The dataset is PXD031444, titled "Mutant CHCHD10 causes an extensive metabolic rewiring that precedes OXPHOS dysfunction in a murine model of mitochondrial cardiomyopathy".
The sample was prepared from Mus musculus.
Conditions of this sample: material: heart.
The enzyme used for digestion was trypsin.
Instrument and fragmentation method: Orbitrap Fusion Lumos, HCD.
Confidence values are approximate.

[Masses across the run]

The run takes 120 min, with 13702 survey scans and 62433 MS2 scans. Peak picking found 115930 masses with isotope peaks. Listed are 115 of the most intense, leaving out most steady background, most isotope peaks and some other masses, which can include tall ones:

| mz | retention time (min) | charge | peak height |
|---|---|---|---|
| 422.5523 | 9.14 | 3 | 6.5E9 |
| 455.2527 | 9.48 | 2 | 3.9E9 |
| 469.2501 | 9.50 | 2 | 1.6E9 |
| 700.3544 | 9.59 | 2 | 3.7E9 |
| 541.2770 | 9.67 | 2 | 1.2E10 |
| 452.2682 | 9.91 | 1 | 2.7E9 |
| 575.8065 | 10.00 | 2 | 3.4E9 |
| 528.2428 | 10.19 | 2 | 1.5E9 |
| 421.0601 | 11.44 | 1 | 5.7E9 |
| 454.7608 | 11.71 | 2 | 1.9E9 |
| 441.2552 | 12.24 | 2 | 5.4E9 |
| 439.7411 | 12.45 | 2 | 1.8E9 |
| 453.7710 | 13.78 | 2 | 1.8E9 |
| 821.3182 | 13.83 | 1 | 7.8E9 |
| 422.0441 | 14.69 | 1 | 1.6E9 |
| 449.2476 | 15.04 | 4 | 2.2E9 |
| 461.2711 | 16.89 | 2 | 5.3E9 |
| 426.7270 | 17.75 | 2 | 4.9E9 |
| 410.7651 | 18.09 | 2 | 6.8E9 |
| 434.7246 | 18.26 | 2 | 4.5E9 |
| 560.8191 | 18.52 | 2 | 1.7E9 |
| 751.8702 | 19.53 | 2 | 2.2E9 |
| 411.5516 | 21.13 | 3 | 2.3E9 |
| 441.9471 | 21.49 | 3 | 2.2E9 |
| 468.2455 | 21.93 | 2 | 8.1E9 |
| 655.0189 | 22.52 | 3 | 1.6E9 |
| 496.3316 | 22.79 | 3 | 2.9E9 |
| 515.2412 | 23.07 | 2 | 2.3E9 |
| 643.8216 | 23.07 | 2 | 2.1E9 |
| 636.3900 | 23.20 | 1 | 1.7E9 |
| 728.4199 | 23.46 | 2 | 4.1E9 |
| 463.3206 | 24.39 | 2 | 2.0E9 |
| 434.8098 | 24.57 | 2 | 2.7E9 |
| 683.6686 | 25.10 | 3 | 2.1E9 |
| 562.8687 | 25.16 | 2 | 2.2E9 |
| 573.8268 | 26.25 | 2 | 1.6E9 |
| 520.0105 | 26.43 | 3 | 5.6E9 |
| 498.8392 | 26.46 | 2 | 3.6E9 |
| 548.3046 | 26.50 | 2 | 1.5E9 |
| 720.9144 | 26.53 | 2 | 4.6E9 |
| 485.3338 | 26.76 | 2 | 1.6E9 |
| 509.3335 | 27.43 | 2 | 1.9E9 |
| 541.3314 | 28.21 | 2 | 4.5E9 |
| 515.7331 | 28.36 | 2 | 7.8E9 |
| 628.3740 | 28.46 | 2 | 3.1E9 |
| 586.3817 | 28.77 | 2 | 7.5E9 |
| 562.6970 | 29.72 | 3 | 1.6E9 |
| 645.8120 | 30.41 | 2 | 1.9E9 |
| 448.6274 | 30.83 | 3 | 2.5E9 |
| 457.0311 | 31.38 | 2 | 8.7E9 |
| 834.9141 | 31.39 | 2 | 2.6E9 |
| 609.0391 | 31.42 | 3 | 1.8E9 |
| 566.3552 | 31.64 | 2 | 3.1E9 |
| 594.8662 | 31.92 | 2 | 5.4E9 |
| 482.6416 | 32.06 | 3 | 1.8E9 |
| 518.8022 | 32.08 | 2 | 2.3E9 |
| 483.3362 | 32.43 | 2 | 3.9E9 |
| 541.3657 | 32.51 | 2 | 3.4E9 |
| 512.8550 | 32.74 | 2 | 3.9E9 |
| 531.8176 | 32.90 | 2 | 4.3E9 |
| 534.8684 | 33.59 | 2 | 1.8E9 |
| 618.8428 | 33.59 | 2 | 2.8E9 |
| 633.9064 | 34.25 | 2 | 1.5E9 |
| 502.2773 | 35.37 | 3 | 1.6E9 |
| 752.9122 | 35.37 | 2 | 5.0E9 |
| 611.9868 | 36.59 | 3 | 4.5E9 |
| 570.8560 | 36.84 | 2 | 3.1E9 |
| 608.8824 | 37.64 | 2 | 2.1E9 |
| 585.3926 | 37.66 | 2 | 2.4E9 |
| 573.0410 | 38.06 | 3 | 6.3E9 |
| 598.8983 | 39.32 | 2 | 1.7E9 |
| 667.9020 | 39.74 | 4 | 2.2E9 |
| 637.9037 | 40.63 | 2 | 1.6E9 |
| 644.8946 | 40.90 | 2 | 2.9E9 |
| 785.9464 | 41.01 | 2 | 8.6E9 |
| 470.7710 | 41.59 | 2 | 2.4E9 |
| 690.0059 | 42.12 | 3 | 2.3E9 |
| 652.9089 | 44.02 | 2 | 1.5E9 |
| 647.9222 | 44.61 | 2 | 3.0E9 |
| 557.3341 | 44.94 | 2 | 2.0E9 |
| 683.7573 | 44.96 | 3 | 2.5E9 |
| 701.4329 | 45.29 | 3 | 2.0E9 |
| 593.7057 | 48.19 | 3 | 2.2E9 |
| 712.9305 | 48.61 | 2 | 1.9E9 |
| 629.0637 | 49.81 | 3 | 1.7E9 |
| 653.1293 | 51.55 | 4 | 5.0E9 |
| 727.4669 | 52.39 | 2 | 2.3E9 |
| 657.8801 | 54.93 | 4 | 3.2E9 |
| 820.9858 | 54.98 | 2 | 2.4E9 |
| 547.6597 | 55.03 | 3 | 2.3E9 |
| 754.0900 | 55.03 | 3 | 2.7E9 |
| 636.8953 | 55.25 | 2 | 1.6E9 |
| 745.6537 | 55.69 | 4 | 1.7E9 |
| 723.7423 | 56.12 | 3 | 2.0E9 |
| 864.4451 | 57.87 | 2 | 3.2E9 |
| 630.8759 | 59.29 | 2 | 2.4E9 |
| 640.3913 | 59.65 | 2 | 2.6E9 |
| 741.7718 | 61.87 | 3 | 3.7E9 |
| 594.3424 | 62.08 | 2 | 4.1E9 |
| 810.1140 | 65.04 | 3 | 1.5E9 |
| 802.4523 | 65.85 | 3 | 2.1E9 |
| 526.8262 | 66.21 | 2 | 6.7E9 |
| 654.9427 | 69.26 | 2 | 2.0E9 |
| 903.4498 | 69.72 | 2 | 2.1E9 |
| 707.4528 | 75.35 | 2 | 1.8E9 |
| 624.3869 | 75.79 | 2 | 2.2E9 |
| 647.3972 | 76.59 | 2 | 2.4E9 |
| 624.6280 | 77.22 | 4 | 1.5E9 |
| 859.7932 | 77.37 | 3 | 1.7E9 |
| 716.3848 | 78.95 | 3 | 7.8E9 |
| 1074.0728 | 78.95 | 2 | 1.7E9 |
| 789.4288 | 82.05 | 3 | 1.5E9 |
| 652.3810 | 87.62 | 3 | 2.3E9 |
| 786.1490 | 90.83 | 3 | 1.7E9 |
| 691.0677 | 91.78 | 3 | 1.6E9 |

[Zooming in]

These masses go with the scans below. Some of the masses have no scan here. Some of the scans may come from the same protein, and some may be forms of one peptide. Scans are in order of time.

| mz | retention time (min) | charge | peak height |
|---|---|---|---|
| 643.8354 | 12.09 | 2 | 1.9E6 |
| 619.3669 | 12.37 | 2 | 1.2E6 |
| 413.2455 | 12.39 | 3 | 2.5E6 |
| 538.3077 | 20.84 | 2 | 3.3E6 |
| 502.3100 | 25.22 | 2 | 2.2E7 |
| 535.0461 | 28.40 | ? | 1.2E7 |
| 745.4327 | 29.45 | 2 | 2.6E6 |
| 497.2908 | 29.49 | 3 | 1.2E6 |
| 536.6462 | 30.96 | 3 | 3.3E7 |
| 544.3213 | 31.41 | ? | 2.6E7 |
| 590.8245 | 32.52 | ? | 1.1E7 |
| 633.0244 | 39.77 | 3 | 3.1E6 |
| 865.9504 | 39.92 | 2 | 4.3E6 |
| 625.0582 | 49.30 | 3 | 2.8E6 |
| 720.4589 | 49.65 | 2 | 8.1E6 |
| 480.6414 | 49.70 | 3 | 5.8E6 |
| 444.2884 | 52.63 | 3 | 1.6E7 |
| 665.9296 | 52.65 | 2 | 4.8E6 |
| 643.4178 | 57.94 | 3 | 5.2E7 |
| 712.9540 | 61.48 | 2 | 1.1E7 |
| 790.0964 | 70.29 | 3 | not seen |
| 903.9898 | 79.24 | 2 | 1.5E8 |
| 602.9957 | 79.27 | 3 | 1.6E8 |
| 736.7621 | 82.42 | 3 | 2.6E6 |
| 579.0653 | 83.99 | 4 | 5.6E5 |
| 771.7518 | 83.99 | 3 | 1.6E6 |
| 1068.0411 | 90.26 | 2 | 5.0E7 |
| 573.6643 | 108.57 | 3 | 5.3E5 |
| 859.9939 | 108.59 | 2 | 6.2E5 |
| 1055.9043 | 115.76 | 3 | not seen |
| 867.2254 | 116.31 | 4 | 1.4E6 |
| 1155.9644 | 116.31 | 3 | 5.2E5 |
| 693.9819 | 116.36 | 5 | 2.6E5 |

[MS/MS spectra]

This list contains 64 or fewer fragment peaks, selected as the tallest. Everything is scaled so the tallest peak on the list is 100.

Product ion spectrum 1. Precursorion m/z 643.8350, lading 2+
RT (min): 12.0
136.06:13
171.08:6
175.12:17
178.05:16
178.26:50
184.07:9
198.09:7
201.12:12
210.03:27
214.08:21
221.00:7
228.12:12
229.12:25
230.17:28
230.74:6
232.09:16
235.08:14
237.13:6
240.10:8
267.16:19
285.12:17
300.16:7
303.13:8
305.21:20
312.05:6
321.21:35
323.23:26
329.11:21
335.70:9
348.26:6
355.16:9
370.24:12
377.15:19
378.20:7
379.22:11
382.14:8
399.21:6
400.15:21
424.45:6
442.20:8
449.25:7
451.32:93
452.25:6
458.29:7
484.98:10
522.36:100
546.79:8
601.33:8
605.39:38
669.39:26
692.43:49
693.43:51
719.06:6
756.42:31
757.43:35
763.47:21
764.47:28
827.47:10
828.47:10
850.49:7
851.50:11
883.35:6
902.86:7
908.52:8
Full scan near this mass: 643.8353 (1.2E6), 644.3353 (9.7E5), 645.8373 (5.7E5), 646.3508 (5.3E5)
Possible identities: none found

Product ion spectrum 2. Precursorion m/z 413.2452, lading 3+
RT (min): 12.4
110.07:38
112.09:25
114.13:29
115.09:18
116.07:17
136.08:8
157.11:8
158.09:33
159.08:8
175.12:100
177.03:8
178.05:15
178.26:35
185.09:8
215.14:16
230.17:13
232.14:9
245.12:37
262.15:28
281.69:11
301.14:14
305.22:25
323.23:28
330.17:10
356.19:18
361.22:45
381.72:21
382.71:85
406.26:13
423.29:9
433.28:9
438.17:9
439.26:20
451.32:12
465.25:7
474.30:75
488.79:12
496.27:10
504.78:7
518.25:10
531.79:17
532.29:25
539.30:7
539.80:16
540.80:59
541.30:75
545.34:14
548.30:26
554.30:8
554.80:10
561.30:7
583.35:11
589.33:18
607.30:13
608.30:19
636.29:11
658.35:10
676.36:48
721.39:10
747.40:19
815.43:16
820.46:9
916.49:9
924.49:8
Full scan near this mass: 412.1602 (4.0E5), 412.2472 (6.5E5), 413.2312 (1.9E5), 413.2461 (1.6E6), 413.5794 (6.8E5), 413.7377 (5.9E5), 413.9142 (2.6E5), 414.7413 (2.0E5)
Possible identities: {"[TMTpro]-TRSDIVSR": "99%"}
Protein: Protein disulfide-isomerase A6 (Pdia6, Q922R8)
Fragment matches: y1 (175.12) | b4^2+ (382.71) | y4 (474.30) | y6 (676.36) | y3 (361.22) | y2-NH3 (245.12) | y1-NH3 (158.09) | y2 (262.15) | imm R-NH3 (112.09) | cleaved tag (305.22) | b5^2+ (439.26) | b4-NH3 (747.40) | y5 (589.33) | y7-NH3 (815.43) | b2-NH3 (545.34) | b1 (406.26) | b6^2+ (488.79) | b2^2+ (281.69) | y6-H2O (658.35) | y1-H2O (157.11)

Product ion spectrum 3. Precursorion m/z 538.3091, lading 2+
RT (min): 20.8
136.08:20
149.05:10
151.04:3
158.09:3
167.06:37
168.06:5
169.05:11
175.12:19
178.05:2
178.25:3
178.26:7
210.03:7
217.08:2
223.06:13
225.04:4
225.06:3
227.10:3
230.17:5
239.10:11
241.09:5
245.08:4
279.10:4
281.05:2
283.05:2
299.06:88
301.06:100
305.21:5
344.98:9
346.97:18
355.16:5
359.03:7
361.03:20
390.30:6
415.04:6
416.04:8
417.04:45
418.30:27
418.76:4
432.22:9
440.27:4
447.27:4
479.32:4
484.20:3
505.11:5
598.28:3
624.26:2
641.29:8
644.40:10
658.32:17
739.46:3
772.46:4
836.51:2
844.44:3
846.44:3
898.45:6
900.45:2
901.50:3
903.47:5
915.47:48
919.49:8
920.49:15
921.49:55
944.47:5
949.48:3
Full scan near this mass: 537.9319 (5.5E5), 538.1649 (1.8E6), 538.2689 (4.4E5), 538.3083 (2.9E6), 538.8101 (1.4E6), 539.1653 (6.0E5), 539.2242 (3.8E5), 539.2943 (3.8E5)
Possible identities: no peptide assigned

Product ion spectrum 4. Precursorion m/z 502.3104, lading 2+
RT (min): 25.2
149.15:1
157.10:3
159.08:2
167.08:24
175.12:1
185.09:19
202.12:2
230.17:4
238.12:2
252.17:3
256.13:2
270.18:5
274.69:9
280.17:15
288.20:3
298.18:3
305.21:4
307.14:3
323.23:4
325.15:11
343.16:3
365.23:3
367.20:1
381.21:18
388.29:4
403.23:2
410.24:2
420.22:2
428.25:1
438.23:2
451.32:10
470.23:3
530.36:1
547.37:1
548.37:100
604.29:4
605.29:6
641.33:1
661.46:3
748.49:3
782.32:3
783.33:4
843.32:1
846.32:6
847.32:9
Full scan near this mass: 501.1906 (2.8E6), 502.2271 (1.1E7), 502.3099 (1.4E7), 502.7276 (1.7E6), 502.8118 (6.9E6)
Possible identities: {"SAPSIPK[TMTpro]": "98%"}
Protein: Malate dehydrogenase, cytoplasmic (Mdh1, P14152)
Fragment matches: y2 (548.37) | internal-PS-H2O (167.08) | internal-PS (185.09) | internal-PSI-H2O (280.17) | b4-H2O (325.15) | y1 (451.32) | cleaved tag (305.21) | internal-PS-CO (157.10) | internal-PSI (298.18) | y3 (661.46) | b4 (343.16) | y4 (748.49) | b2 (159.08) | b5-H2O (438.23) | b3 (256.13) | b3-H2O (238.12) | y2-H2O (530.36)

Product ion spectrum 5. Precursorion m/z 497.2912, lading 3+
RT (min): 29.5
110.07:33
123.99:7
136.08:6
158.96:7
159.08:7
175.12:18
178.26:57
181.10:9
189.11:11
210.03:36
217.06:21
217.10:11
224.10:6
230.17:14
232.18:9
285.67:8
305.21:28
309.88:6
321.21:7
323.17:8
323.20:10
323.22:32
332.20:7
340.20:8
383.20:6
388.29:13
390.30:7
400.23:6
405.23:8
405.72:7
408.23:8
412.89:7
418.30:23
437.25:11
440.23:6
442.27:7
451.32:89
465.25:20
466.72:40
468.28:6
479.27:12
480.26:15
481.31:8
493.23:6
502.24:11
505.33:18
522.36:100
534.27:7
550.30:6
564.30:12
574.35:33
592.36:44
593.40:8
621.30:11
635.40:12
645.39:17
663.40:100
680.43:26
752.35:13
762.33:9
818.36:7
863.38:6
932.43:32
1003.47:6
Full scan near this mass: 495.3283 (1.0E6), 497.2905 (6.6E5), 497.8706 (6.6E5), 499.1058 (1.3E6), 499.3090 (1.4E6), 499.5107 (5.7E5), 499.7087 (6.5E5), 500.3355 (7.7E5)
Possible identities: {"[TMTpro]-LSSAM[Oxidation]SAAK[TMTpro]": "99%"}
Protein: Malate dehydrogenase, cytoplasmic (Mdh1, P14152)
Fragment matches: y2 (522.36) | b4 (663.40) | y1 (451.32) | b3 (592.36) | b3-H2O (574.35) | cleaved tag (305.21) | y4 (680.43) | b1 (418.30) | b2 (505.33) | b4-H2O (645.39) | a4 (635.40) | y5-H2O^2+ (405.23) | a1 (390.30) | internal-SA (159.08) | y4-NH3^2+ (332.20) | y5-NH3^2+ (405.72)

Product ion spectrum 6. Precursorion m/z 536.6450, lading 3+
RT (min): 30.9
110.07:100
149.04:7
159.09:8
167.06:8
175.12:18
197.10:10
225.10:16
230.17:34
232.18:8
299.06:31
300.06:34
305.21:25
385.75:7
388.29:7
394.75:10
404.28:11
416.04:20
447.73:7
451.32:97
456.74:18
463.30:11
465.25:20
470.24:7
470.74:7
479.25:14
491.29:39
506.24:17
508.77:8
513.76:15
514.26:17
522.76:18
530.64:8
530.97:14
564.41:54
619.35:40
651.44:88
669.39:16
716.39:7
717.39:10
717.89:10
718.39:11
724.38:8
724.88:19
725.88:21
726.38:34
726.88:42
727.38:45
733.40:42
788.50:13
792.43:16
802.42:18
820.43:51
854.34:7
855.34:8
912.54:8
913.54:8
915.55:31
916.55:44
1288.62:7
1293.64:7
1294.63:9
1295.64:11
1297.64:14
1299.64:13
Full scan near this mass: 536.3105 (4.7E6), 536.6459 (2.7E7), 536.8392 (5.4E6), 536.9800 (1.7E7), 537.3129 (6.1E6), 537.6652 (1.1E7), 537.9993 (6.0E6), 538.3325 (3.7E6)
Possible identities: {"[TMTpro]-WQNSHSIK[TMTpro]": "99%"}
Protein: Ubiquitin-conjugating enzyme E2 variant 1 (Ube2v1, Q9CZY3)
Fragment matches: imm H (110.07) | y1 (451.32) | y3 (651.44) | y2 (564.41) | b4 (820.43) | b3 (733.40) | b2 (619.35) | b1 (491.29) | cleaved tag (305.21) | b6^2+ (522.76) | b4-H2O (802.42) | b6-H2O^2+ isotope (514.26) | a4 (792.43) | internal-SH (225.10) | b6-H2O^2+ (513.76) | prec-H2O^3+ isotope (530.97) | b5^2+ (479.25) | y4 (788.50) | a1 (463.30) | internal-SH-CO (197.10) | y4^2+ (394.75) | prec-H2O^3+ (530.64) | imm W (159.09) | b5-H2O^2+ isotope (470.74) | y4-H2O^2+ (385.75) | b5-H2O^2+ (470.24)

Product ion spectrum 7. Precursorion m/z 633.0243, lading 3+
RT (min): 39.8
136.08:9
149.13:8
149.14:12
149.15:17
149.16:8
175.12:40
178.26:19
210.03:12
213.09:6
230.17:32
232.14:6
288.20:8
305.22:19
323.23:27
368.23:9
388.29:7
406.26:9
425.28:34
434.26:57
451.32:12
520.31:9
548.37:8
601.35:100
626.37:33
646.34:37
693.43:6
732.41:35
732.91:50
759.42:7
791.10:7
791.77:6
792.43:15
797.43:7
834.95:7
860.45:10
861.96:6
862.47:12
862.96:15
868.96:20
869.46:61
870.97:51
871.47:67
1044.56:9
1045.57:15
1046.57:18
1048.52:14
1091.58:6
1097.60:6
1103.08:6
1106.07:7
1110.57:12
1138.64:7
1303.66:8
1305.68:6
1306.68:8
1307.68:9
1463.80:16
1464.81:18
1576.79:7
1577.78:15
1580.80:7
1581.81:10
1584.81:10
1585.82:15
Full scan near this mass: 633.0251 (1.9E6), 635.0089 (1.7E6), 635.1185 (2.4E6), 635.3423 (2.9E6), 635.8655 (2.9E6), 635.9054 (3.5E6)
Possible identities: {"[TMTpro]-EPDLSSDIK[TMTpro]ER": "99%"}
Protein: Major urinary protein 11 (Mup11, P04938) (or a close relative)
Fragment matches: b1 (434.26) | y10^2+ isotope (732.91) | y1 (175.12) | b3 (646.34) | y10^2+ (732.41) | y4^2+ (425.28) | y8^2+ (626.37) | cleaved tag (305.22) | y10 isotope (1464.81) | y10 (1463.80) | b7 (1048.52) | a1 (406.26) | y7 (1138.64) | b4 (759.42)

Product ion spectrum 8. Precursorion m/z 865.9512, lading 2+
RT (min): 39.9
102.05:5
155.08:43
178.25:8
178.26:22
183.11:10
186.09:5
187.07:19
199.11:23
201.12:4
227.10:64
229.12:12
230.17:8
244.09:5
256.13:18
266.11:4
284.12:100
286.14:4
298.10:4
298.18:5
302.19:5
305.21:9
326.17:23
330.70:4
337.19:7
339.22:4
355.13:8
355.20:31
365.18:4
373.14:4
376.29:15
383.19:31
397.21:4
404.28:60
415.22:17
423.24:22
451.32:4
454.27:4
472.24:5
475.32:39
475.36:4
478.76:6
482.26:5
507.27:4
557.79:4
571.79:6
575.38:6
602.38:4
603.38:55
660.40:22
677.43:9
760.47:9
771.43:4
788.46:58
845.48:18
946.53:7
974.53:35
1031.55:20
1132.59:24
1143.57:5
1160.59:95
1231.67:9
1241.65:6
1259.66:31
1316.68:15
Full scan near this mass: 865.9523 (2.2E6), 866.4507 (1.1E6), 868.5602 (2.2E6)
Possible identities: {"[TMTpro]-VAQGQGEGEVGPEVA": "99%"}
Protein: NADH dehydrogenase [ubiquinone] 1 beta subcomplex subunit 7 (Ndufb7, Q9CR61)
Fragment matches: internal-GPE (284.12) | b9 (1160.59) | internal-PE (227.10) | b1 (404.28) | b5 (788.46) | b3 (603.38) | internal-GP (155.08) | b2 (475.32) | b7 (974.53) | internal-EVGP (383.19) | b10 (1259.66) | a9 (1132.59) | internal-PEV (326.17) | internal-PE-CO (199.11) | b4 (660.40) | b8 (1031.55) | internal-GE (187.07) | b6 (845.48) | y4 (415.22) | a1 (376.29) | b11 (1316.68) | internal-EV (229.12) | a10 (1231.67) | a5 (760.47) | cleaved tag (305.21) | a7 (946.53) | b10-H2O (1241.65) | a3 (575.38) | internal-GEG (244.09) | y5 (472.24) | b9-NH3 (1143.57) | imm E (102.05) | internal-QG (186.09) | internal-GEGE (373.14) | y4-H2O (397.21) | internal-EV-CO (201.12) | b5-NH3 (771.43) | internal-GPE-H2O (266.11) | internal-GEV (286.14)

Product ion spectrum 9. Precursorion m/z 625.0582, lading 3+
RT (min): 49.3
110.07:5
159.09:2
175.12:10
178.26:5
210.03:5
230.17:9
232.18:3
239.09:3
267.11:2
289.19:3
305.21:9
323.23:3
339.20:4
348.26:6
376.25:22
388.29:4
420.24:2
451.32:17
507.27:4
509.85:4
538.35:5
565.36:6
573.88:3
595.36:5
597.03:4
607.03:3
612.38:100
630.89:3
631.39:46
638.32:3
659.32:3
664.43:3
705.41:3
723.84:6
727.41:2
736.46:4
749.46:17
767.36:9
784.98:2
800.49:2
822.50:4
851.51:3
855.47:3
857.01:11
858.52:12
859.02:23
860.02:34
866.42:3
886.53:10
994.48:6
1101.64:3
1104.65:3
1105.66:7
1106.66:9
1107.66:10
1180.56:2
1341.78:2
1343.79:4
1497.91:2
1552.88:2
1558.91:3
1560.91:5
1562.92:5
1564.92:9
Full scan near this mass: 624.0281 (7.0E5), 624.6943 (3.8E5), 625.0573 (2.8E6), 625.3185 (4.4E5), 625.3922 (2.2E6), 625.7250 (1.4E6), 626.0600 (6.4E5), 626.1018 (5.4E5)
Possible identities: {"[TMTpro]-APLK[TMTpro]QDPLQVR": "99%"}
Protein: Proton-coupled zinc antiporter SLC30A9, mitochondrial (Slc30a9, Q5IRJ6)
Fragment matches: y5 (612.38) | b6^2+ (631.39) | b1 (376.25) | y10^2+ (749.46) | y1 (175.12) | internal-PLK[TMTpro]QD (886.53) | cleaved tag (305.21) | b5-NH3^2+ (565.36) | a1 (348.26) | y5-NH3 (595.36) | b4^2+ (509.85) | internal-PLQ (339.20) | b8^2+ (736.46) | b5^2+ (573.88) | y7 (855.47) | y10 (1497.91) | b9^2+ (800.49) | y6 (727.41)
Probably co-isolated: [TMTpro]-DSMEVQWHEPVSDGGSK[TMTpro]/4 at m/z 624.81, with y1 (451.32) | b2 (507.27) | y2 (538.35) | b3 (638.32) | b4 (767.36) | b5 (866.42) | b6 (994.48) | b7 (1180.56)

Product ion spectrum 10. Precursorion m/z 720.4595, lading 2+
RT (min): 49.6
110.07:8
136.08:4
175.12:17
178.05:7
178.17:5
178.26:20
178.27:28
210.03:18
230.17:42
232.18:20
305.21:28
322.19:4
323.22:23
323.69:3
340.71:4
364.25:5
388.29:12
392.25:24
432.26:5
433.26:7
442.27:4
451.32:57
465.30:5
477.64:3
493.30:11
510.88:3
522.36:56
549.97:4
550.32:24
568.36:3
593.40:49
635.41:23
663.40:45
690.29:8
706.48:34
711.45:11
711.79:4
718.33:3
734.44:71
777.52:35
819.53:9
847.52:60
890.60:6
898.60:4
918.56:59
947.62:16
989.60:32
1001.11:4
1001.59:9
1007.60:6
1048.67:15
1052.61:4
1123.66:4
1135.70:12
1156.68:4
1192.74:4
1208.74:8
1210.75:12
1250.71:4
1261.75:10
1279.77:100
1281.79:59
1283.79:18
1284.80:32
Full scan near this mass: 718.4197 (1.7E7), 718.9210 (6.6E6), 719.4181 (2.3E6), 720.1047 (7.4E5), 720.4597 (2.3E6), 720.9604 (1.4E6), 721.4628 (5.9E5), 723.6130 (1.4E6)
Possible identities: {"[TMTpro]-STGLALAAK[TMTpro]": "99%"}
Protein: Myosin light chain kinase 3 (Mylk3, Q3UIZ8)
Fragment matches: b5 (734.44) | b6 (847.52) | b7 (918.56) | y1 (451.32) | y2 (522.36) | y3 (593.40) | b4 (663.40) | y5 (777.52) | y4 (706.48) | b8 (989.60) | cleaved tag (305.21) | b3 (550.32) | b1 (392.25) | a4 (635.41) | y7 (947.62) | y8 (1048.67) | b2 (493.30) | prec-H2O^2+ (711.45) | a6 (819.53) | y6 (890.60) | a1 (364.25) | a2 (465.30)

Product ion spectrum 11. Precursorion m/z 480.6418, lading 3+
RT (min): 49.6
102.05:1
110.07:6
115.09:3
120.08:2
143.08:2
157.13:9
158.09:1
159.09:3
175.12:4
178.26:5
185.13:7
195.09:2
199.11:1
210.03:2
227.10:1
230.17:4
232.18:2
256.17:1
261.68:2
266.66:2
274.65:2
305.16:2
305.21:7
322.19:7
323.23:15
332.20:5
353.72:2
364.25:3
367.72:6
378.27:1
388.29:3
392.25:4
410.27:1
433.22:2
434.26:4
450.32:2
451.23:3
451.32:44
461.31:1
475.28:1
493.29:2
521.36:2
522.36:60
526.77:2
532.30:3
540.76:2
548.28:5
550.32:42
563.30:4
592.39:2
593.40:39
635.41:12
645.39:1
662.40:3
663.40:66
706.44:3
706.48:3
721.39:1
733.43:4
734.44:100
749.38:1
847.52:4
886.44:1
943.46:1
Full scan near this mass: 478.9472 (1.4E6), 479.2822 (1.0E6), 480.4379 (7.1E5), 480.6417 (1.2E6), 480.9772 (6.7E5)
Same neutral mass as scan 10, at another charge and at about the same time. Recurring here: that scan's b3, b4, b5, b6, y1, y2, y3 and y4.
Possible identities: {"[TMTpro]-STGLALAAK[TMTpro]": "99%"}
Protein: Myosin light chain kinase 3 (Mylk3, Q3UIZ8)
Fragment matches: b5 (734.44) | b4 (663.40) | y2 (522.36) | y1 (451.32) | b3 (550.32) | y3 (593.40) | a4 (635.41) | internal-LA-CO (157.13) | internal-LA (185.13) | cleaved tag (305.21) | b6 (847.52) | b1 (392.25) | a5 (706.44) | internal-AA-CO (115.09) | y4 (706.48) | a1 (364.25) | b3-H2O (532.30) | b2 (493.29) | y2^2+ (261.68) | internal-AA (143.08) | b4-H2O (645.39) | b2-H2O (475.28) | internal-ALA (256.17)

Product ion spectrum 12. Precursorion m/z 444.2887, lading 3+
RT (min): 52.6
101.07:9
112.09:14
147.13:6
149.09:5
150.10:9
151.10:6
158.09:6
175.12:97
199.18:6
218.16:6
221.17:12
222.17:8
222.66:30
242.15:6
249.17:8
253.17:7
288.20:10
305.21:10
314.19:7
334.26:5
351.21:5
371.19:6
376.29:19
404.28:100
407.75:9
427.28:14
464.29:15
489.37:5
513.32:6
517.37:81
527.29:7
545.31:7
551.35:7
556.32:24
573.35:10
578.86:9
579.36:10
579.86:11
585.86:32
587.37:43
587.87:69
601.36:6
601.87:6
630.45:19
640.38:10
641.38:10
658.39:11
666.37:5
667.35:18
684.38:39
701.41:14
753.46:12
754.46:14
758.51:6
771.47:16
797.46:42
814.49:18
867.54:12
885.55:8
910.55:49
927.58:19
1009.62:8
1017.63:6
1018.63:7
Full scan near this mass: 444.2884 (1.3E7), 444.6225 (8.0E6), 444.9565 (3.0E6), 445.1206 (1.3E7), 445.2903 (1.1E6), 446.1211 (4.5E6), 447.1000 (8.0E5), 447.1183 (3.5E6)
Possible identities: {"[TMTpro]-VILQELRR": "99%"}
Protein: Ubiquitin-conjugating enzyme E2 variant 1 (Ube2v1, Q9CZY3) (or a close relative)
Fragment matches: b1 (404.28) | y1 (175.12) | b2 (517.37) | y7-NH3 (910.55) | y6-NH3 (797.46) | y5-NH3 (684.38) | y3^2+ (222.66) | y4-NH3 (556.32) | b3 (630.45) | y7 (927.58) | a1 (376.29) | y6 (814.49) | y7^2+ (464.29) | y3-NH3 (427.28) | y5 (701.41) | imm R-NH3 (112.09) | cleaved tag (305.21) | y4 (573.35) | y6^2+ (407.75) | imm Q (101.07) | y2-NH3 (314.19) | internal-QELR (527.29) | y1-NH3 (158.09) | internal-LQ (242.15) | internal-LQE (371.19) | b4 (758.51) | y5^2+ (351.21) | a2 (489.37)

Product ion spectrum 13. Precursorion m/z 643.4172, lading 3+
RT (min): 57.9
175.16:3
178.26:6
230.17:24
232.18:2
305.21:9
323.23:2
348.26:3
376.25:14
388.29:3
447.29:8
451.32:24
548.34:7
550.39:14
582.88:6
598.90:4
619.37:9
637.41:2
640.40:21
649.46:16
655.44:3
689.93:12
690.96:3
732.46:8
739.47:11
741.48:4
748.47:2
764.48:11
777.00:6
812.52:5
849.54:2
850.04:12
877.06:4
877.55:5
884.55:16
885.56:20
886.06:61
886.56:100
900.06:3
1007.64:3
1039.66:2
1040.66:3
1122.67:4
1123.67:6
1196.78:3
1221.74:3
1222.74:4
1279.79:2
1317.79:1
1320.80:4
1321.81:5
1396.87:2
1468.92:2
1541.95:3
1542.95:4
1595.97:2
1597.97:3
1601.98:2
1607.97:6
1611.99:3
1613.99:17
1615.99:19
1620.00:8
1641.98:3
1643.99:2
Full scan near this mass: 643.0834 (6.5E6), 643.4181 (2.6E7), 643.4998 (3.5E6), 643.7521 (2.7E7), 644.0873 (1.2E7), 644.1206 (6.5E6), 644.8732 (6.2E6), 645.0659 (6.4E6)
Possible identities: {"[TMTpro]-AATALK[TMTpro]DVVK[TMTpro]": "99%"}
Protein: Protein disulfide-isomerase A6 (Pdia6, Q922R8)
Fragment matches: y1 (451.32) | b7^2+ (640.40) | y3 (649.46) | b1 (376.25) | y2 (550.39) | b8^2+ (689.93) | b9^2+ (739.47) | y4 (764.48) | cleaved tag (305.21) | b4 (619.37) | b2 (447.29) | b5 (732.46) | b3 (548.34) | b6^2+ (582.88) | y9^2+ (777.00) | y8^2+ (741.48) | y5^2+ (598.90) | y5 (1196.78) | y7^2+ (690.96) | a1 (348.26) | y6^2+ (655.44) | b7 (1279.79) | prec-H2O^3+ (637.41)

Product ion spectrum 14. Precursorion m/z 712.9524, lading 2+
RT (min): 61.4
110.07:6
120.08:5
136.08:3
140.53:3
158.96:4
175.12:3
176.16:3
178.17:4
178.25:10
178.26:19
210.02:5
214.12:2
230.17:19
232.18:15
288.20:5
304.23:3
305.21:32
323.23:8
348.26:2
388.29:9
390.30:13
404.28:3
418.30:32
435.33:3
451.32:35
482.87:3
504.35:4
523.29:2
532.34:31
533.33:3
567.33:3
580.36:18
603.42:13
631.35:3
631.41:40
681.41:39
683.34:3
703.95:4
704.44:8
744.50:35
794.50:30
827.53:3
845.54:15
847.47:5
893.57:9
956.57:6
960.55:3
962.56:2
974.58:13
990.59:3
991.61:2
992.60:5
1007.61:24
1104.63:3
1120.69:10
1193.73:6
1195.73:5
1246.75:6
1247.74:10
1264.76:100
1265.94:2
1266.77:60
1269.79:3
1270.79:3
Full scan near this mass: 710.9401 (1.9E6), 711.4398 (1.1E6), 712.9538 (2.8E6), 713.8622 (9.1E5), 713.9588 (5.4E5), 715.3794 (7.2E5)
Possible identities: {"[TMTpro]-LNVLTEK[TMTpro]": "98%"}
Protein: Myosin light chain kinase 3 (Mylk3, Q3UIZ8) (or a close relative)
Fragment matches: b3 (631.41) | y3 (681.41) | b4 (744.50) | y1 (451.32) | cleaved tag (305.21) | b1 (418.30) | b2 (532.34) | y4 (794.50) | y6 (1007.61) | y2 (580.36) | b5 (845.54) | a3 (603.42) | a1 (390.30) | b6 (974.58) | y5 (893.57) | prec-NH3^2+ (704.44) | b6-H2O (956.57) | prec-H2O^2+ (703.95) | a2 (504.35) | y6-NH3 (990.59) | b5-H2O (827.53) | internal-NV (214.12)

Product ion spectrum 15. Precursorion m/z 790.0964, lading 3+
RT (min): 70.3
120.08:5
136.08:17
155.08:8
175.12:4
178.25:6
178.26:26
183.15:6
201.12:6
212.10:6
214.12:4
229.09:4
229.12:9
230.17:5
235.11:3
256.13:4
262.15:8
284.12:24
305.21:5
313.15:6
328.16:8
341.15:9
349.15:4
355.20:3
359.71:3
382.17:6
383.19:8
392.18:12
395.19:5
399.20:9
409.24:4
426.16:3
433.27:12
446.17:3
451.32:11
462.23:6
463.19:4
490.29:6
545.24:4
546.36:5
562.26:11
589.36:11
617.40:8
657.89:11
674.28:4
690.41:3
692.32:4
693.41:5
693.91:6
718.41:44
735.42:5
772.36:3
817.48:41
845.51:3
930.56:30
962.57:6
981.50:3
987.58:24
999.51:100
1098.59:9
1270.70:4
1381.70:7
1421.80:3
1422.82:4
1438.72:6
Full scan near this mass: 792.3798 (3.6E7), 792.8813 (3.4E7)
Possible identities: {"[TMTpro]-QGVEVLGPGQ[Deamidated]VPLPTEAESR": "95%"}
Protein: Myosin light chain kinase 3 (Mylk3, Q3UIZ8)
Fragment matches: y9 (999.51) | b4 (718.41) | b5 (817.48) | b6 (930.56) | b7 (987.58) | internal-PGQ[Deamidated] (284.12) | b1 (433.27) | b3 (589.36) | y10 (1098.59) | internal-GPGQ[Deamidated] (341.15) | internal-VE (229.12) | y2 (262.15) | internal-GP (155.08) | internal-PGQ[Deamidated]V (383.19) | y13 (1381.70) | y4 (462.23) | b2 (490.29) | internal-GPG (212.10) | internal-VE-CO (201.12) | y14 (1438.72) | cleaved tag (305.21) | y7^2+ (395.19) | y1 (175.12) | b10 (1270.70) | y6 (692.32) | a4 (690.41) | y9-H2O (981.50)

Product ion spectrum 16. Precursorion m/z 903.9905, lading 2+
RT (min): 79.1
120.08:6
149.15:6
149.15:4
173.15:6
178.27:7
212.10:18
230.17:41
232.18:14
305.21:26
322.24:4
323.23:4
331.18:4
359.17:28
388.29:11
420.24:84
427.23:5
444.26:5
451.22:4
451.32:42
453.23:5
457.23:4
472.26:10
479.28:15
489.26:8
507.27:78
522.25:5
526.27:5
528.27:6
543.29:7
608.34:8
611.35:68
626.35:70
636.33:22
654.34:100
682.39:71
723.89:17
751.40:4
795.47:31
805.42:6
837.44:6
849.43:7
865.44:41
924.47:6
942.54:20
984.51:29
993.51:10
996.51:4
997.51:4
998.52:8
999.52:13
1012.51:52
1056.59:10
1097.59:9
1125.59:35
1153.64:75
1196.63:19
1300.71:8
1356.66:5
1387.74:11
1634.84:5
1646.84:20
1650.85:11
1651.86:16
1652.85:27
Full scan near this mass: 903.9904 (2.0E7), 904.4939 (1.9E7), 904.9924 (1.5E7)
Possible identities: {"[TMTpro]-DSFPNFLAC[Carbamidomethyl]K[TMTpro]": "99%"}
Protein: NADH dehydrogenase [ubiquinone] 1 beta subcomplex subunit 7 (Ndufb7, Q9CR61)
Fragment matches: b3 (654.34) | b1 (420.24) | b2 (507.27) | y7 (1153.64) | y3 (682.39) | a3 (626.35) | y2 (611.35) | b6 (1012.51) | y1 (451.32) | b5 (865.44) | b7 (1125.59) | y4 (795.47) | a6 (984.51) | internal-FPN (359.17) | cleaved tag (305.21) | b3-H2O (636.33) | y5 (942.54) | b8 (1196.63) | internal-PN (212.10) | a2 (479.28) | y9 (1387.74) | internal-PNFL (472.26) | y6 (1056.59) | a7 (1097.59) | b2-H2O (489.26) | y8 (1300.71) | internal-PNFLA (543.29) | imm F (120.08) | a5 (837.44) | b9 (1356.66) | b4 (751.40)

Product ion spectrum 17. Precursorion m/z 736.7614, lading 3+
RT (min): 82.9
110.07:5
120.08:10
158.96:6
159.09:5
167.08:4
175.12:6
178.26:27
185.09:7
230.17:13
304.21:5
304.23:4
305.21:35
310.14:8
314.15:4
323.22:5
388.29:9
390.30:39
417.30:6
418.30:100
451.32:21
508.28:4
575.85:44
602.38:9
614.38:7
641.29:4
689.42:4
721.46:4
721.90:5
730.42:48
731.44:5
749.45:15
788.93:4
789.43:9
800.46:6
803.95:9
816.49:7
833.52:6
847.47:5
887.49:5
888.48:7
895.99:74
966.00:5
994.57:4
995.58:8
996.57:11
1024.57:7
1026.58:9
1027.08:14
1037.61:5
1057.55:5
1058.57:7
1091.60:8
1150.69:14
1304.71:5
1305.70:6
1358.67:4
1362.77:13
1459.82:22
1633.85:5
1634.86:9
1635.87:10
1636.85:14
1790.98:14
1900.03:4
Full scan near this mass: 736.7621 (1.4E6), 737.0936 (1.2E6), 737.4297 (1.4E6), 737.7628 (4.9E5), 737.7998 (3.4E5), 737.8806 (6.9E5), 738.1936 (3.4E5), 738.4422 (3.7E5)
Possible identities: {"[TMTpro]-IPSFPPDLGFPERK[TMTpro]": "99%"}
Protein: NADH dehydrogenase [ubiquinone] 1 beta subcomplex subunit 7 (Ndufb7, Q9CR61)
Fragment matches: b1 (418.30) | y13^2+ (895.99) | y10^2+ (730.42) | y7^2+ (575.85) | a1 (390.30) | cleaved tag (305.21) | y10 (1459.82) | y1 (451.32) | b4 (749.45) | y13 (1790.98) | y7 (1150.69) | y9 (1362.77) | imm F (120.08) | y11^2+ (803.95) | b3 (602.38) | internal-PPD (310.14) | y4-NH3 (816.49) | internal-PS (185.09) | y4 (833.52) | b4-H2O (731.44) | y12^2+ (847.47) | y6 (1037.61) | y10-NH3^2+ (721.90) | y2^2+ (304.21) | a4 (721.46) | internal-PSFPPD (641.29) | internal-PS-H2O (167.08)

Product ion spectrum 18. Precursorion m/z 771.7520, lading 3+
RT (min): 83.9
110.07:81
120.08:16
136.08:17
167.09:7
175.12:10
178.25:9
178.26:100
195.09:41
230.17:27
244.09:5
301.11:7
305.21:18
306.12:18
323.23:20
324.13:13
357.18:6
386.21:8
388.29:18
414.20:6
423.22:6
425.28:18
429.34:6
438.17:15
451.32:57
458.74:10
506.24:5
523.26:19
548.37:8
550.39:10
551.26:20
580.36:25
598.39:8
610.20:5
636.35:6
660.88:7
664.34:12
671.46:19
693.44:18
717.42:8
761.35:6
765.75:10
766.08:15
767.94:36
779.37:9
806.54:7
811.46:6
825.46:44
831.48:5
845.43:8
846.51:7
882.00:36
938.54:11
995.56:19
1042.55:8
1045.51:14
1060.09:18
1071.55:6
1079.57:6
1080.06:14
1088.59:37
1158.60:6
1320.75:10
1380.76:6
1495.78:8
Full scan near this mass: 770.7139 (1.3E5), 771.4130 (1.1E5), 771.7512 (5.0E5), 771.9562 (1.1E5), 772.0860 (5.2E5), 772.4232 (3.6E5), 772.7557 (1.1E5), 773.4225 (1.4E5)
Possible identities: {"HGENIIDTLGAEVDRLEK[TMTpro]": "99%"}
Protein: Proton-coupled zinc antiporter SLC30A9, mitochondrial (Slc30a9, Q5IRJ6)
Fragment matches: imm H (110.07) | y1 (451.32) | y12^2+ (825.46) | b2 (195.09) | y17^2+ (1088.59) | y13^2+ (882.00) | y11^2+ (767.94) | y2 (580.36) | b5 (551.26) | y15^2+ (995.56) | a5 (523.26) | y4^2+ (425.28) | y16^2+ (1060.09) | y3 (693.44) | cleaved tag (305.21) | b3-H2O (306.12) | prec-NH3^3+ (766.08) | b4 (438.17) | b3 (324.13) | b6 (664.34) | y14^2+ (938.54) | y9 (1320.75) | prec-H2O^3+ (765.75) | b7 (779.37) | y10^2+ (717.42) | a2 (167.09) | internal-GEN (301.11) | y9^2+ (660.88) | internal-ENI (357.18) | a6 (636.35) | b7-H2O (761.35) | internal-GENI (414.20) | internal-EN (244.09)

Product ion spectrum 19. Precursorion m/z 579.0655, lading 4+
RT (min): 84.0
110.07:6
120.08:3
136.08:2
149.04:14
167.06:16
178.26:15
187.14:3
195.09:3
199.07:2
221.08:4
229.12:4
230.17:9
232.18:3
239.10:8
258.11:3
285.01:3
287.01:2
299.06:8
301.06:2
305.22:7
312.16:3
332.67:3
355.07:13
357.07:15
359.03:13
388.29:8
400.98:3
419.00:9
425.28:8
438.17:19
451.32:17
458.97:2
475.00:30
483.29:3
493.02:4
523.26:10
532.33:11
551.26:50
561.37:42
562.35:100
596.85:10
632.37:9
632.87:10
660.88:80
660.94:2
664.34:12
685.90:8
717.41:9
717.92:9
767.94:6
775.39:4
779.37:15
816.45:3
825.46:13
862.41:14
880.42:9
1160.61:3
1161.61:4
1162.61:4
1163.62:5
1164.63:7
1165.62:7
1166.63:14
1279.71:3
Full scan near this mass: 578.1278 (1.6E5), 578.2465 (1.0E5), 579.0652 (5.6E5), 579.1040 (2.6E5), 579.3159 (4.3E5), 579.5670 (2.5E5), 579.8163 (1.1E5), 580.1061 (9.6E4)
Same neutral mass as scan 18, in a different charge state and at about the same time. The peaks in common include scan 18's b6, b7, y1, y4^2+, y9^2+, y10^2+, y11^2+ and y12^2+.
Possible identities: {"HGENIIDTLGAEVDRLEK[TMTpro]": "99%"}
Protein: Proton-coupled zinc antiporter SLC30A9, mitochondrial (Slc30a9, Q5IRJ6)
Fragment matches: y2-H2O (562.35) | y9^2+ (660.88) | b5 (551.26) | b4 (438.17) | y1 (451.32) | b7 (779.37) | b8-H2O (862.41) | y12^2+ (825.46) | b6 (664.34) | y6^2+ (532.33) | y7^2+ (596.85) | a5 (523.26) | y8^2+ isotope (632.87) | y10^2+ isotope (717.92) | y8^2+ (632.37) | b8 (880.42) | y10^2+ (717.41) | y4^2+ (425.28) | cleaved tag (305.22) | y11^2+ (767.94) | imm H (110.07) | internal-ID (229.12) | b6^2+ (332.67) | y12-H2O^2+ (816.45) | internal-GAE (258.11) | b2 (195.09)

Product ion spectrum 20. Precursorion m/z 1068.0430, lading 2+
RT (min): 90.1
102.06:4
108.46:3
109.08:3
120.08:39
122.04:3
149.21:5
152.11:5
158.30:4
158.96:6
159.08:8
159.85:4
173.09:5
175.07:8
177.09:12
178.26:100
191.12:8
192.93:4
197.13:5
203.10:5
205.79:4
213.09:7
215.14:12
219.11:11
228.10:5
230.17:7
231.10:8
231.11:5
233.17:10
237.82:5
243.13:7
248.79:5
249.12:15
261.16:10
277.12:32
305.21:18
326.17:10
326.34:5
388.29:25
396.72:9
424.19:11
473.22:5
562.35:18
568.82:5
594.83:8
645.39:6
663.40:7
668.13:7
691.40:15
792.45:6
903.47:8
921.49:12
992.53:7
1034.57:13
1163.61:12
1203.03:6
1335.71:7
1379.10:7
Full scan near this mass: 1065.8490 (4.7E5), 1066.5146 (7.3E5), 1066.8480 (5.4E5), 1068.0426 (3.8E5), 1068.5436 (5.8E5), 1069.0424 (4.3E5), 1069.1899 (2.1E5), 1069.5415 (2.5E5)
Possible identities: {"ELTEEK[TMTpro]ETAFEFLSSA": "90%"}
Protein: Malate dehydrogenase, cytoplasmic (Mdh1, P14152)
Fragment matches: imm F (120.08) | cleaved tag (305.21) | internal-EEK[TMTpro] (691.40) | b6 (1034.57) | b7 (1163.61) | a2 (215.14) | y2 (177.09) | internal-FEF (424.19) | b3-H2O (326.17) | y2-H2O (159.08) | b2 (243.13) | internal-K[TMTpro]ET (663.40) | internal-K[TMTpro]ET-H2O (645.39) | internal-TEEK[TMTpro] (792.45) | b4 (473.22) | a1 (102.06)

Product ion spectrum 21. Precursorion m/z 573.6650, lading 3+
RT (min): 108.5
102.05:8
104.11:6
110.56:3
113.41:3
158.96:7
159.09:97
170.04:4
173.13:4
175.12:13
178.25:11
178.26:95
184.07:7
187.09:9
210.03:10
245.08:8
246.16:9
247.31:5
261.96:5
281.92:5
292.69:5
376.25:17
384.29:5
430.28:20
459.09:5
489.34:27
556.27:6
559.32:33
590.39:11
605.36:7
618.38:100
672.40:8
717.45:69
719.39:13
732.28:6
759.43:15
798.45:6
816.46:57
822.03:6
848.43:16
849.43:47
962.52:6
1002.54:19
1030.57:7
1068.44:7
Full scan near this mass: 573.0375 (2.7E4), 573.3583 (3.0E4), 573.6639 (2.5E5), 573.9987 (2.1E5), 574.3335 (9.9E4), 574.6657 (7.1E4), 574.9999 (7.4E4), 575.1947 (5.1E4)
Possible identities: {"[TMTpro]-ALEVWGSLEALAR": "99%"}
Protein: Proton-coupled zinc antiporter SLC30A9, mitochondrial (Slc30a9, Q5IRJ6)
Fragment matches: b3 (618.38) | imm W (159.09) | b4 (717.45) | y8 (816.46) | y5 (559.32) | b2 (489.34) | y4 (430.28) | y9 (1002.54) | b1 (376.25) | y7 (759.43) | y1 (175.12) | a3 (590.39) | y2 (246.16) | y6 (672.40) | imm E (102.05) | y8-H2O (798.45)

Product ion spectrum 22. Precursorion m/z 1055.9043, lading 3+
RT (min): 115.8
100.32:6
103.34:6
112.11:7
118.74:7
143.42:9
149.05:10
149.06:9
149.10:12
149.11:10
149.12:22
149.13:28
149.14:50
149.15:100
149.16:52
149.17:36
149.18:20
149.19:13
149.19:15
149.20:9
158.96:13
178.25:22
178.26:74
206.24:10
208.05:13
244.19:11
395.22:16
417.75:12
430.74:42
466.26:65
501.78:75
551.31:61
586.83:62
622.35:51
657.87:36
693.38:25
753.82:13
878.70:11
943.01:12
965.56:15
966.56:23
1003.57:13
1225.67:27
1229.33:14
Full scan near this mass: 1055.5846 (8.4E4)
Possible identities: {"[TMTpro]-EAAAAAAAAVAAAAAAAAAAEPYPASGTTK[TMTpro]": "60%"}
Protein: RNA demethylase ALKBH5 (Alkbh5, Q3TSG4), if the peptide is right
Fragment matches: y9 (1225.67) | y7 (965.56)

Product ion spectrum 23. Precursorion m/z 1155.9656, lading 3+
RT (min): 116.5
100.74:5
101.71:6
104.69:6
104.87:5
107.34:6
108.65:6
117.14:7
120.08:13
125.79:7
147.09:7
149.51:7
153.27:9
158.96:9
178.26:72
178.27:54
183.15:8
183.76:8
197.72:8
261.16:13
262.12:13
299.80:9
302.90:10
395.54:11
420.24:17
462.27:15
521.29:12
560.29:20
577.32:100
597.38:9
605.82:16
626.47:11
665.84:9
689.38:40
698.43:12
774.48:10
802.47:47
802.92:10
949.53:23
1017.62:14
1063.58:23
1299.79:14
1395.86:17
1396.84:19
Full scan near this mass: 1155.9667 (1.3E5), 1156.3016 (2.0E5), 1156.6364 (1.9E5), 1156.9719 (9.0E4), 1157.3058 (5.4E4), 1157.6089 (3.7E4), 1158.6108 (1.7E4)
Possible identities: {"[TMTpro]-DTPALFNFTTQELSSNPPLATILIPPHAR": "90%"}
Protein: Glycogen synthase kinase-3 beta (Gsk3b, Q9WV60)
Fragment matches: y5 (577.32) | b5 (802.47) | b4 (689.38) | b6 (949.53) | b7 (1063.58) | y5-NH3 (560.29) | b1 (420.24) | y9 (1017.62) | internal-FN (262.12) | imm F (120.08) | internal-LF (261.16) | b2 (521.29) | y13^2+ (698.43)

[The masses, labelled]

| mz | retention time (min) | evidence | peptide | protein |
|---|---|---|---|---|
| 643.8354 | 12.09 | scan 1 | unknown | - |
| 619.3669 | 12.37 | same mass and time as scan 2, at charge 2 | [TMTpro]-TRSDIVSR | Pdia6 |
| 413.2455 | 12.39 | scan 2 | [TMTpro]-TRSDIVSR | Pdia6 |
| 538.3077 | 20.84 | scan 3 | unknown | - |
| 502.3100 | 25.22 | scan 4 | SAPSIPK[TMTpro] | Mdh1 |
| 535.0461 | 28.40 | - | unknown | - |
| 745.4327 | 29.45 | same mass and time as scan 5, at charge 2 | [TMTpro]-LSSAM[Oxidation]SAAK[TMTpro] | Mdh1 |
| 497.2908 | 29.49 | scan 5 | [TMTpro]-LSSAM[Oxidation]SAAK[TMTpro] | Mdh1 |
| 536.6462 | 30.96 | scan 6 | [TMTpro]-WQNSHSIK[TMTpro] | Ube2v1 |
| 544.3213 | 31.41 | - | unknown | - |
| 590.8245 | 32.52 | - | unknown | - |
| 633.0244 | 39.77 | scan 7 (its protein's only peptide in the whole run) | [TMTpro]-EPDLSSDIK[TMTpro]ER | Mup11 (or a close relative) (rests on one peptide) |
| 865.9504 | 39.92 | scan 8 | [TMTpro]-VAQGQGEGEVGPEVA | Ndufb7 |
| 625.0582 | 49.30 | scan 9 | [TMTpro]-APLK[TMTpro]QDPLQVR | Slc30a9 |
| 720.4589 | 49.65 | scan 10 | [TMTpro]-STGLALAAK[TMTpro] | Mylk3 |
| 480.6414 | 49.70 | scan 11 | [TMTpro]-STGLALAAK[TMTpro] | Mylk3 |
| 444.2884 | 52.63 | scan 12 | [TMTpro]-VILQELRR | Ube2v1 (or a close relative) |
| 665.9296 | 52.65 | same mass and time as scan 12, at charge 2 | [TMTpro]-VILQELRR | Ube2v1 (or a close relative) |
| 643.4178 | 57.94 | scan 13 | [TMTpro]-AATALK[TMTpro]DVVK[TMTpro] | Pdia6 |
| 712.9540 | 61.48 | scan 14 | [TMTpro]-LNVLTEK[TMTpro] | Mylk3 (or a close relative) |
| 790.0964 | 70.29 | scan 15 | [TMTpro]-QGVEVLGPGQ[Deamidated]VPLPTEAESR | Mylk3 |
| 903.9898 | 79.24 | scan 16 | [TMTpro]-DSFPNFLAC[Carbamidomethyl]K[TMTpro] | Ndufb7 |
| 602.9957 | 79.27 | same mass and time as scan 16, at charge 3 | [TMTpro]-DSFPNFLAC[Carbamidomethyl]K[TMTpro] | Ndufb7 |
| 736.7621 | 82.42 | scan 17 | [TMTpro]-IPSFPPDLGFPERK[TMTpro] | Ndufb7 |
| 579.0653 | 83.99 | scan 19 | HGENIIDTLGAEVDRLEK[TMTpro] | Slc30a9 |
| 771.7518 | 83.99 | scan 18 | HGENIIDTLGAEVDRLEK[TMTpro] | Slc30a9 |
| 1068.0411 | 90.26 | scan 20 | ELTEEK[TMTpro]ETAFEFLSSA | Mdh1 |
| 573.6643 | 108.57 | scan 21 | [TMTpro]-ALEVWGSLEALAR | Slc30a9 |
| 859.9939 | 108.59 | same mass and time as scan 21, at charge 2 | [TMTpro]-ALEVWGSLEALAR | Slc30a9 |
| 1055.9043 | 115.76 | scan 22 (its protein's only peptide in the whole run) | [TMTpro]-EAAAAAAAAVAAAAAAAAAAEPYPASGTTK[TMTpro] (uncertain) | Alkbh5, if the peptide is right (rests on one peptide) |
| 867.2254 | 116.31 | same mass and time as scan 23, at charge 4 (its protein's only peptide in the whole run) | [TMTpro]-DTPALFNFTTQELSSNPPLATILIPPHAR | Gsk3b (rests on one peptide) |
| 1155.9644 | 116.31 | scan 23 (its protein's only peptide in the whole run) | [TMTpro]-DTPALFNFTTQELSSNPPLATILIPPHAR | Gsk3b (rests on one peptide) |
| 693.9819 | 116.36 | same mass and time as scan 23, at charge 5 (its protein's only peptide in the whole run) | [TMTpro]-DTPALFNFTTQELSSNPPLATILIPPHAR | Gsk3b (rests on one peptide) |

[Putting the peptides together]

- Scans 2 and 13: 2 peptides of Protein disulfide-isomerase A6 (Pdia6, Q922R8). These scans cover residues 68-77 and 257-264 of its 440 residues.
- Scans 4, 5 and 20: 3 peptides of Malate dehydrogenase, cytoplasmic (Mdh1, P14152). These scans cover residues 143-149, 240-248 and 319-334 of its 334 residues.
- Scans 6 and 12: 2 peptides of Ubiquitin-conjugating enzyme E2 variant 1 (Ube2v1, Q9CZY3). These scans cover residues 111-126 of its 147 residues. 1 of the peptides could also come from a close relative.
- Scans 8, 16 and 17: 3 peptides of NADH dehydrogenase [ubiquinone] 1 beta subcomplex subunit 7 (Ndufb7, Q9CR61). These scans cover residues 22-35, 72-81 and 122-136 of its 137 residues.
- Scans 9, 18, 19 and 21: 3 peptides of Proton-coupled zinc antiporter SLC30A9, mitochondrial (Slc30a9, Q5IRJ6). These scans cover residues 100-110, 176-188 and 533-550 of its 567 residues.
- Scans 10, 11, 14 and 15: 3 peptides of Myosin light chain kinase 3 (Mylk3, Q3UIZ8). These scans cover residues 32-38, 230-249 and 512-520 of its 795 residues. 1 of the peptides could also come from a close relative.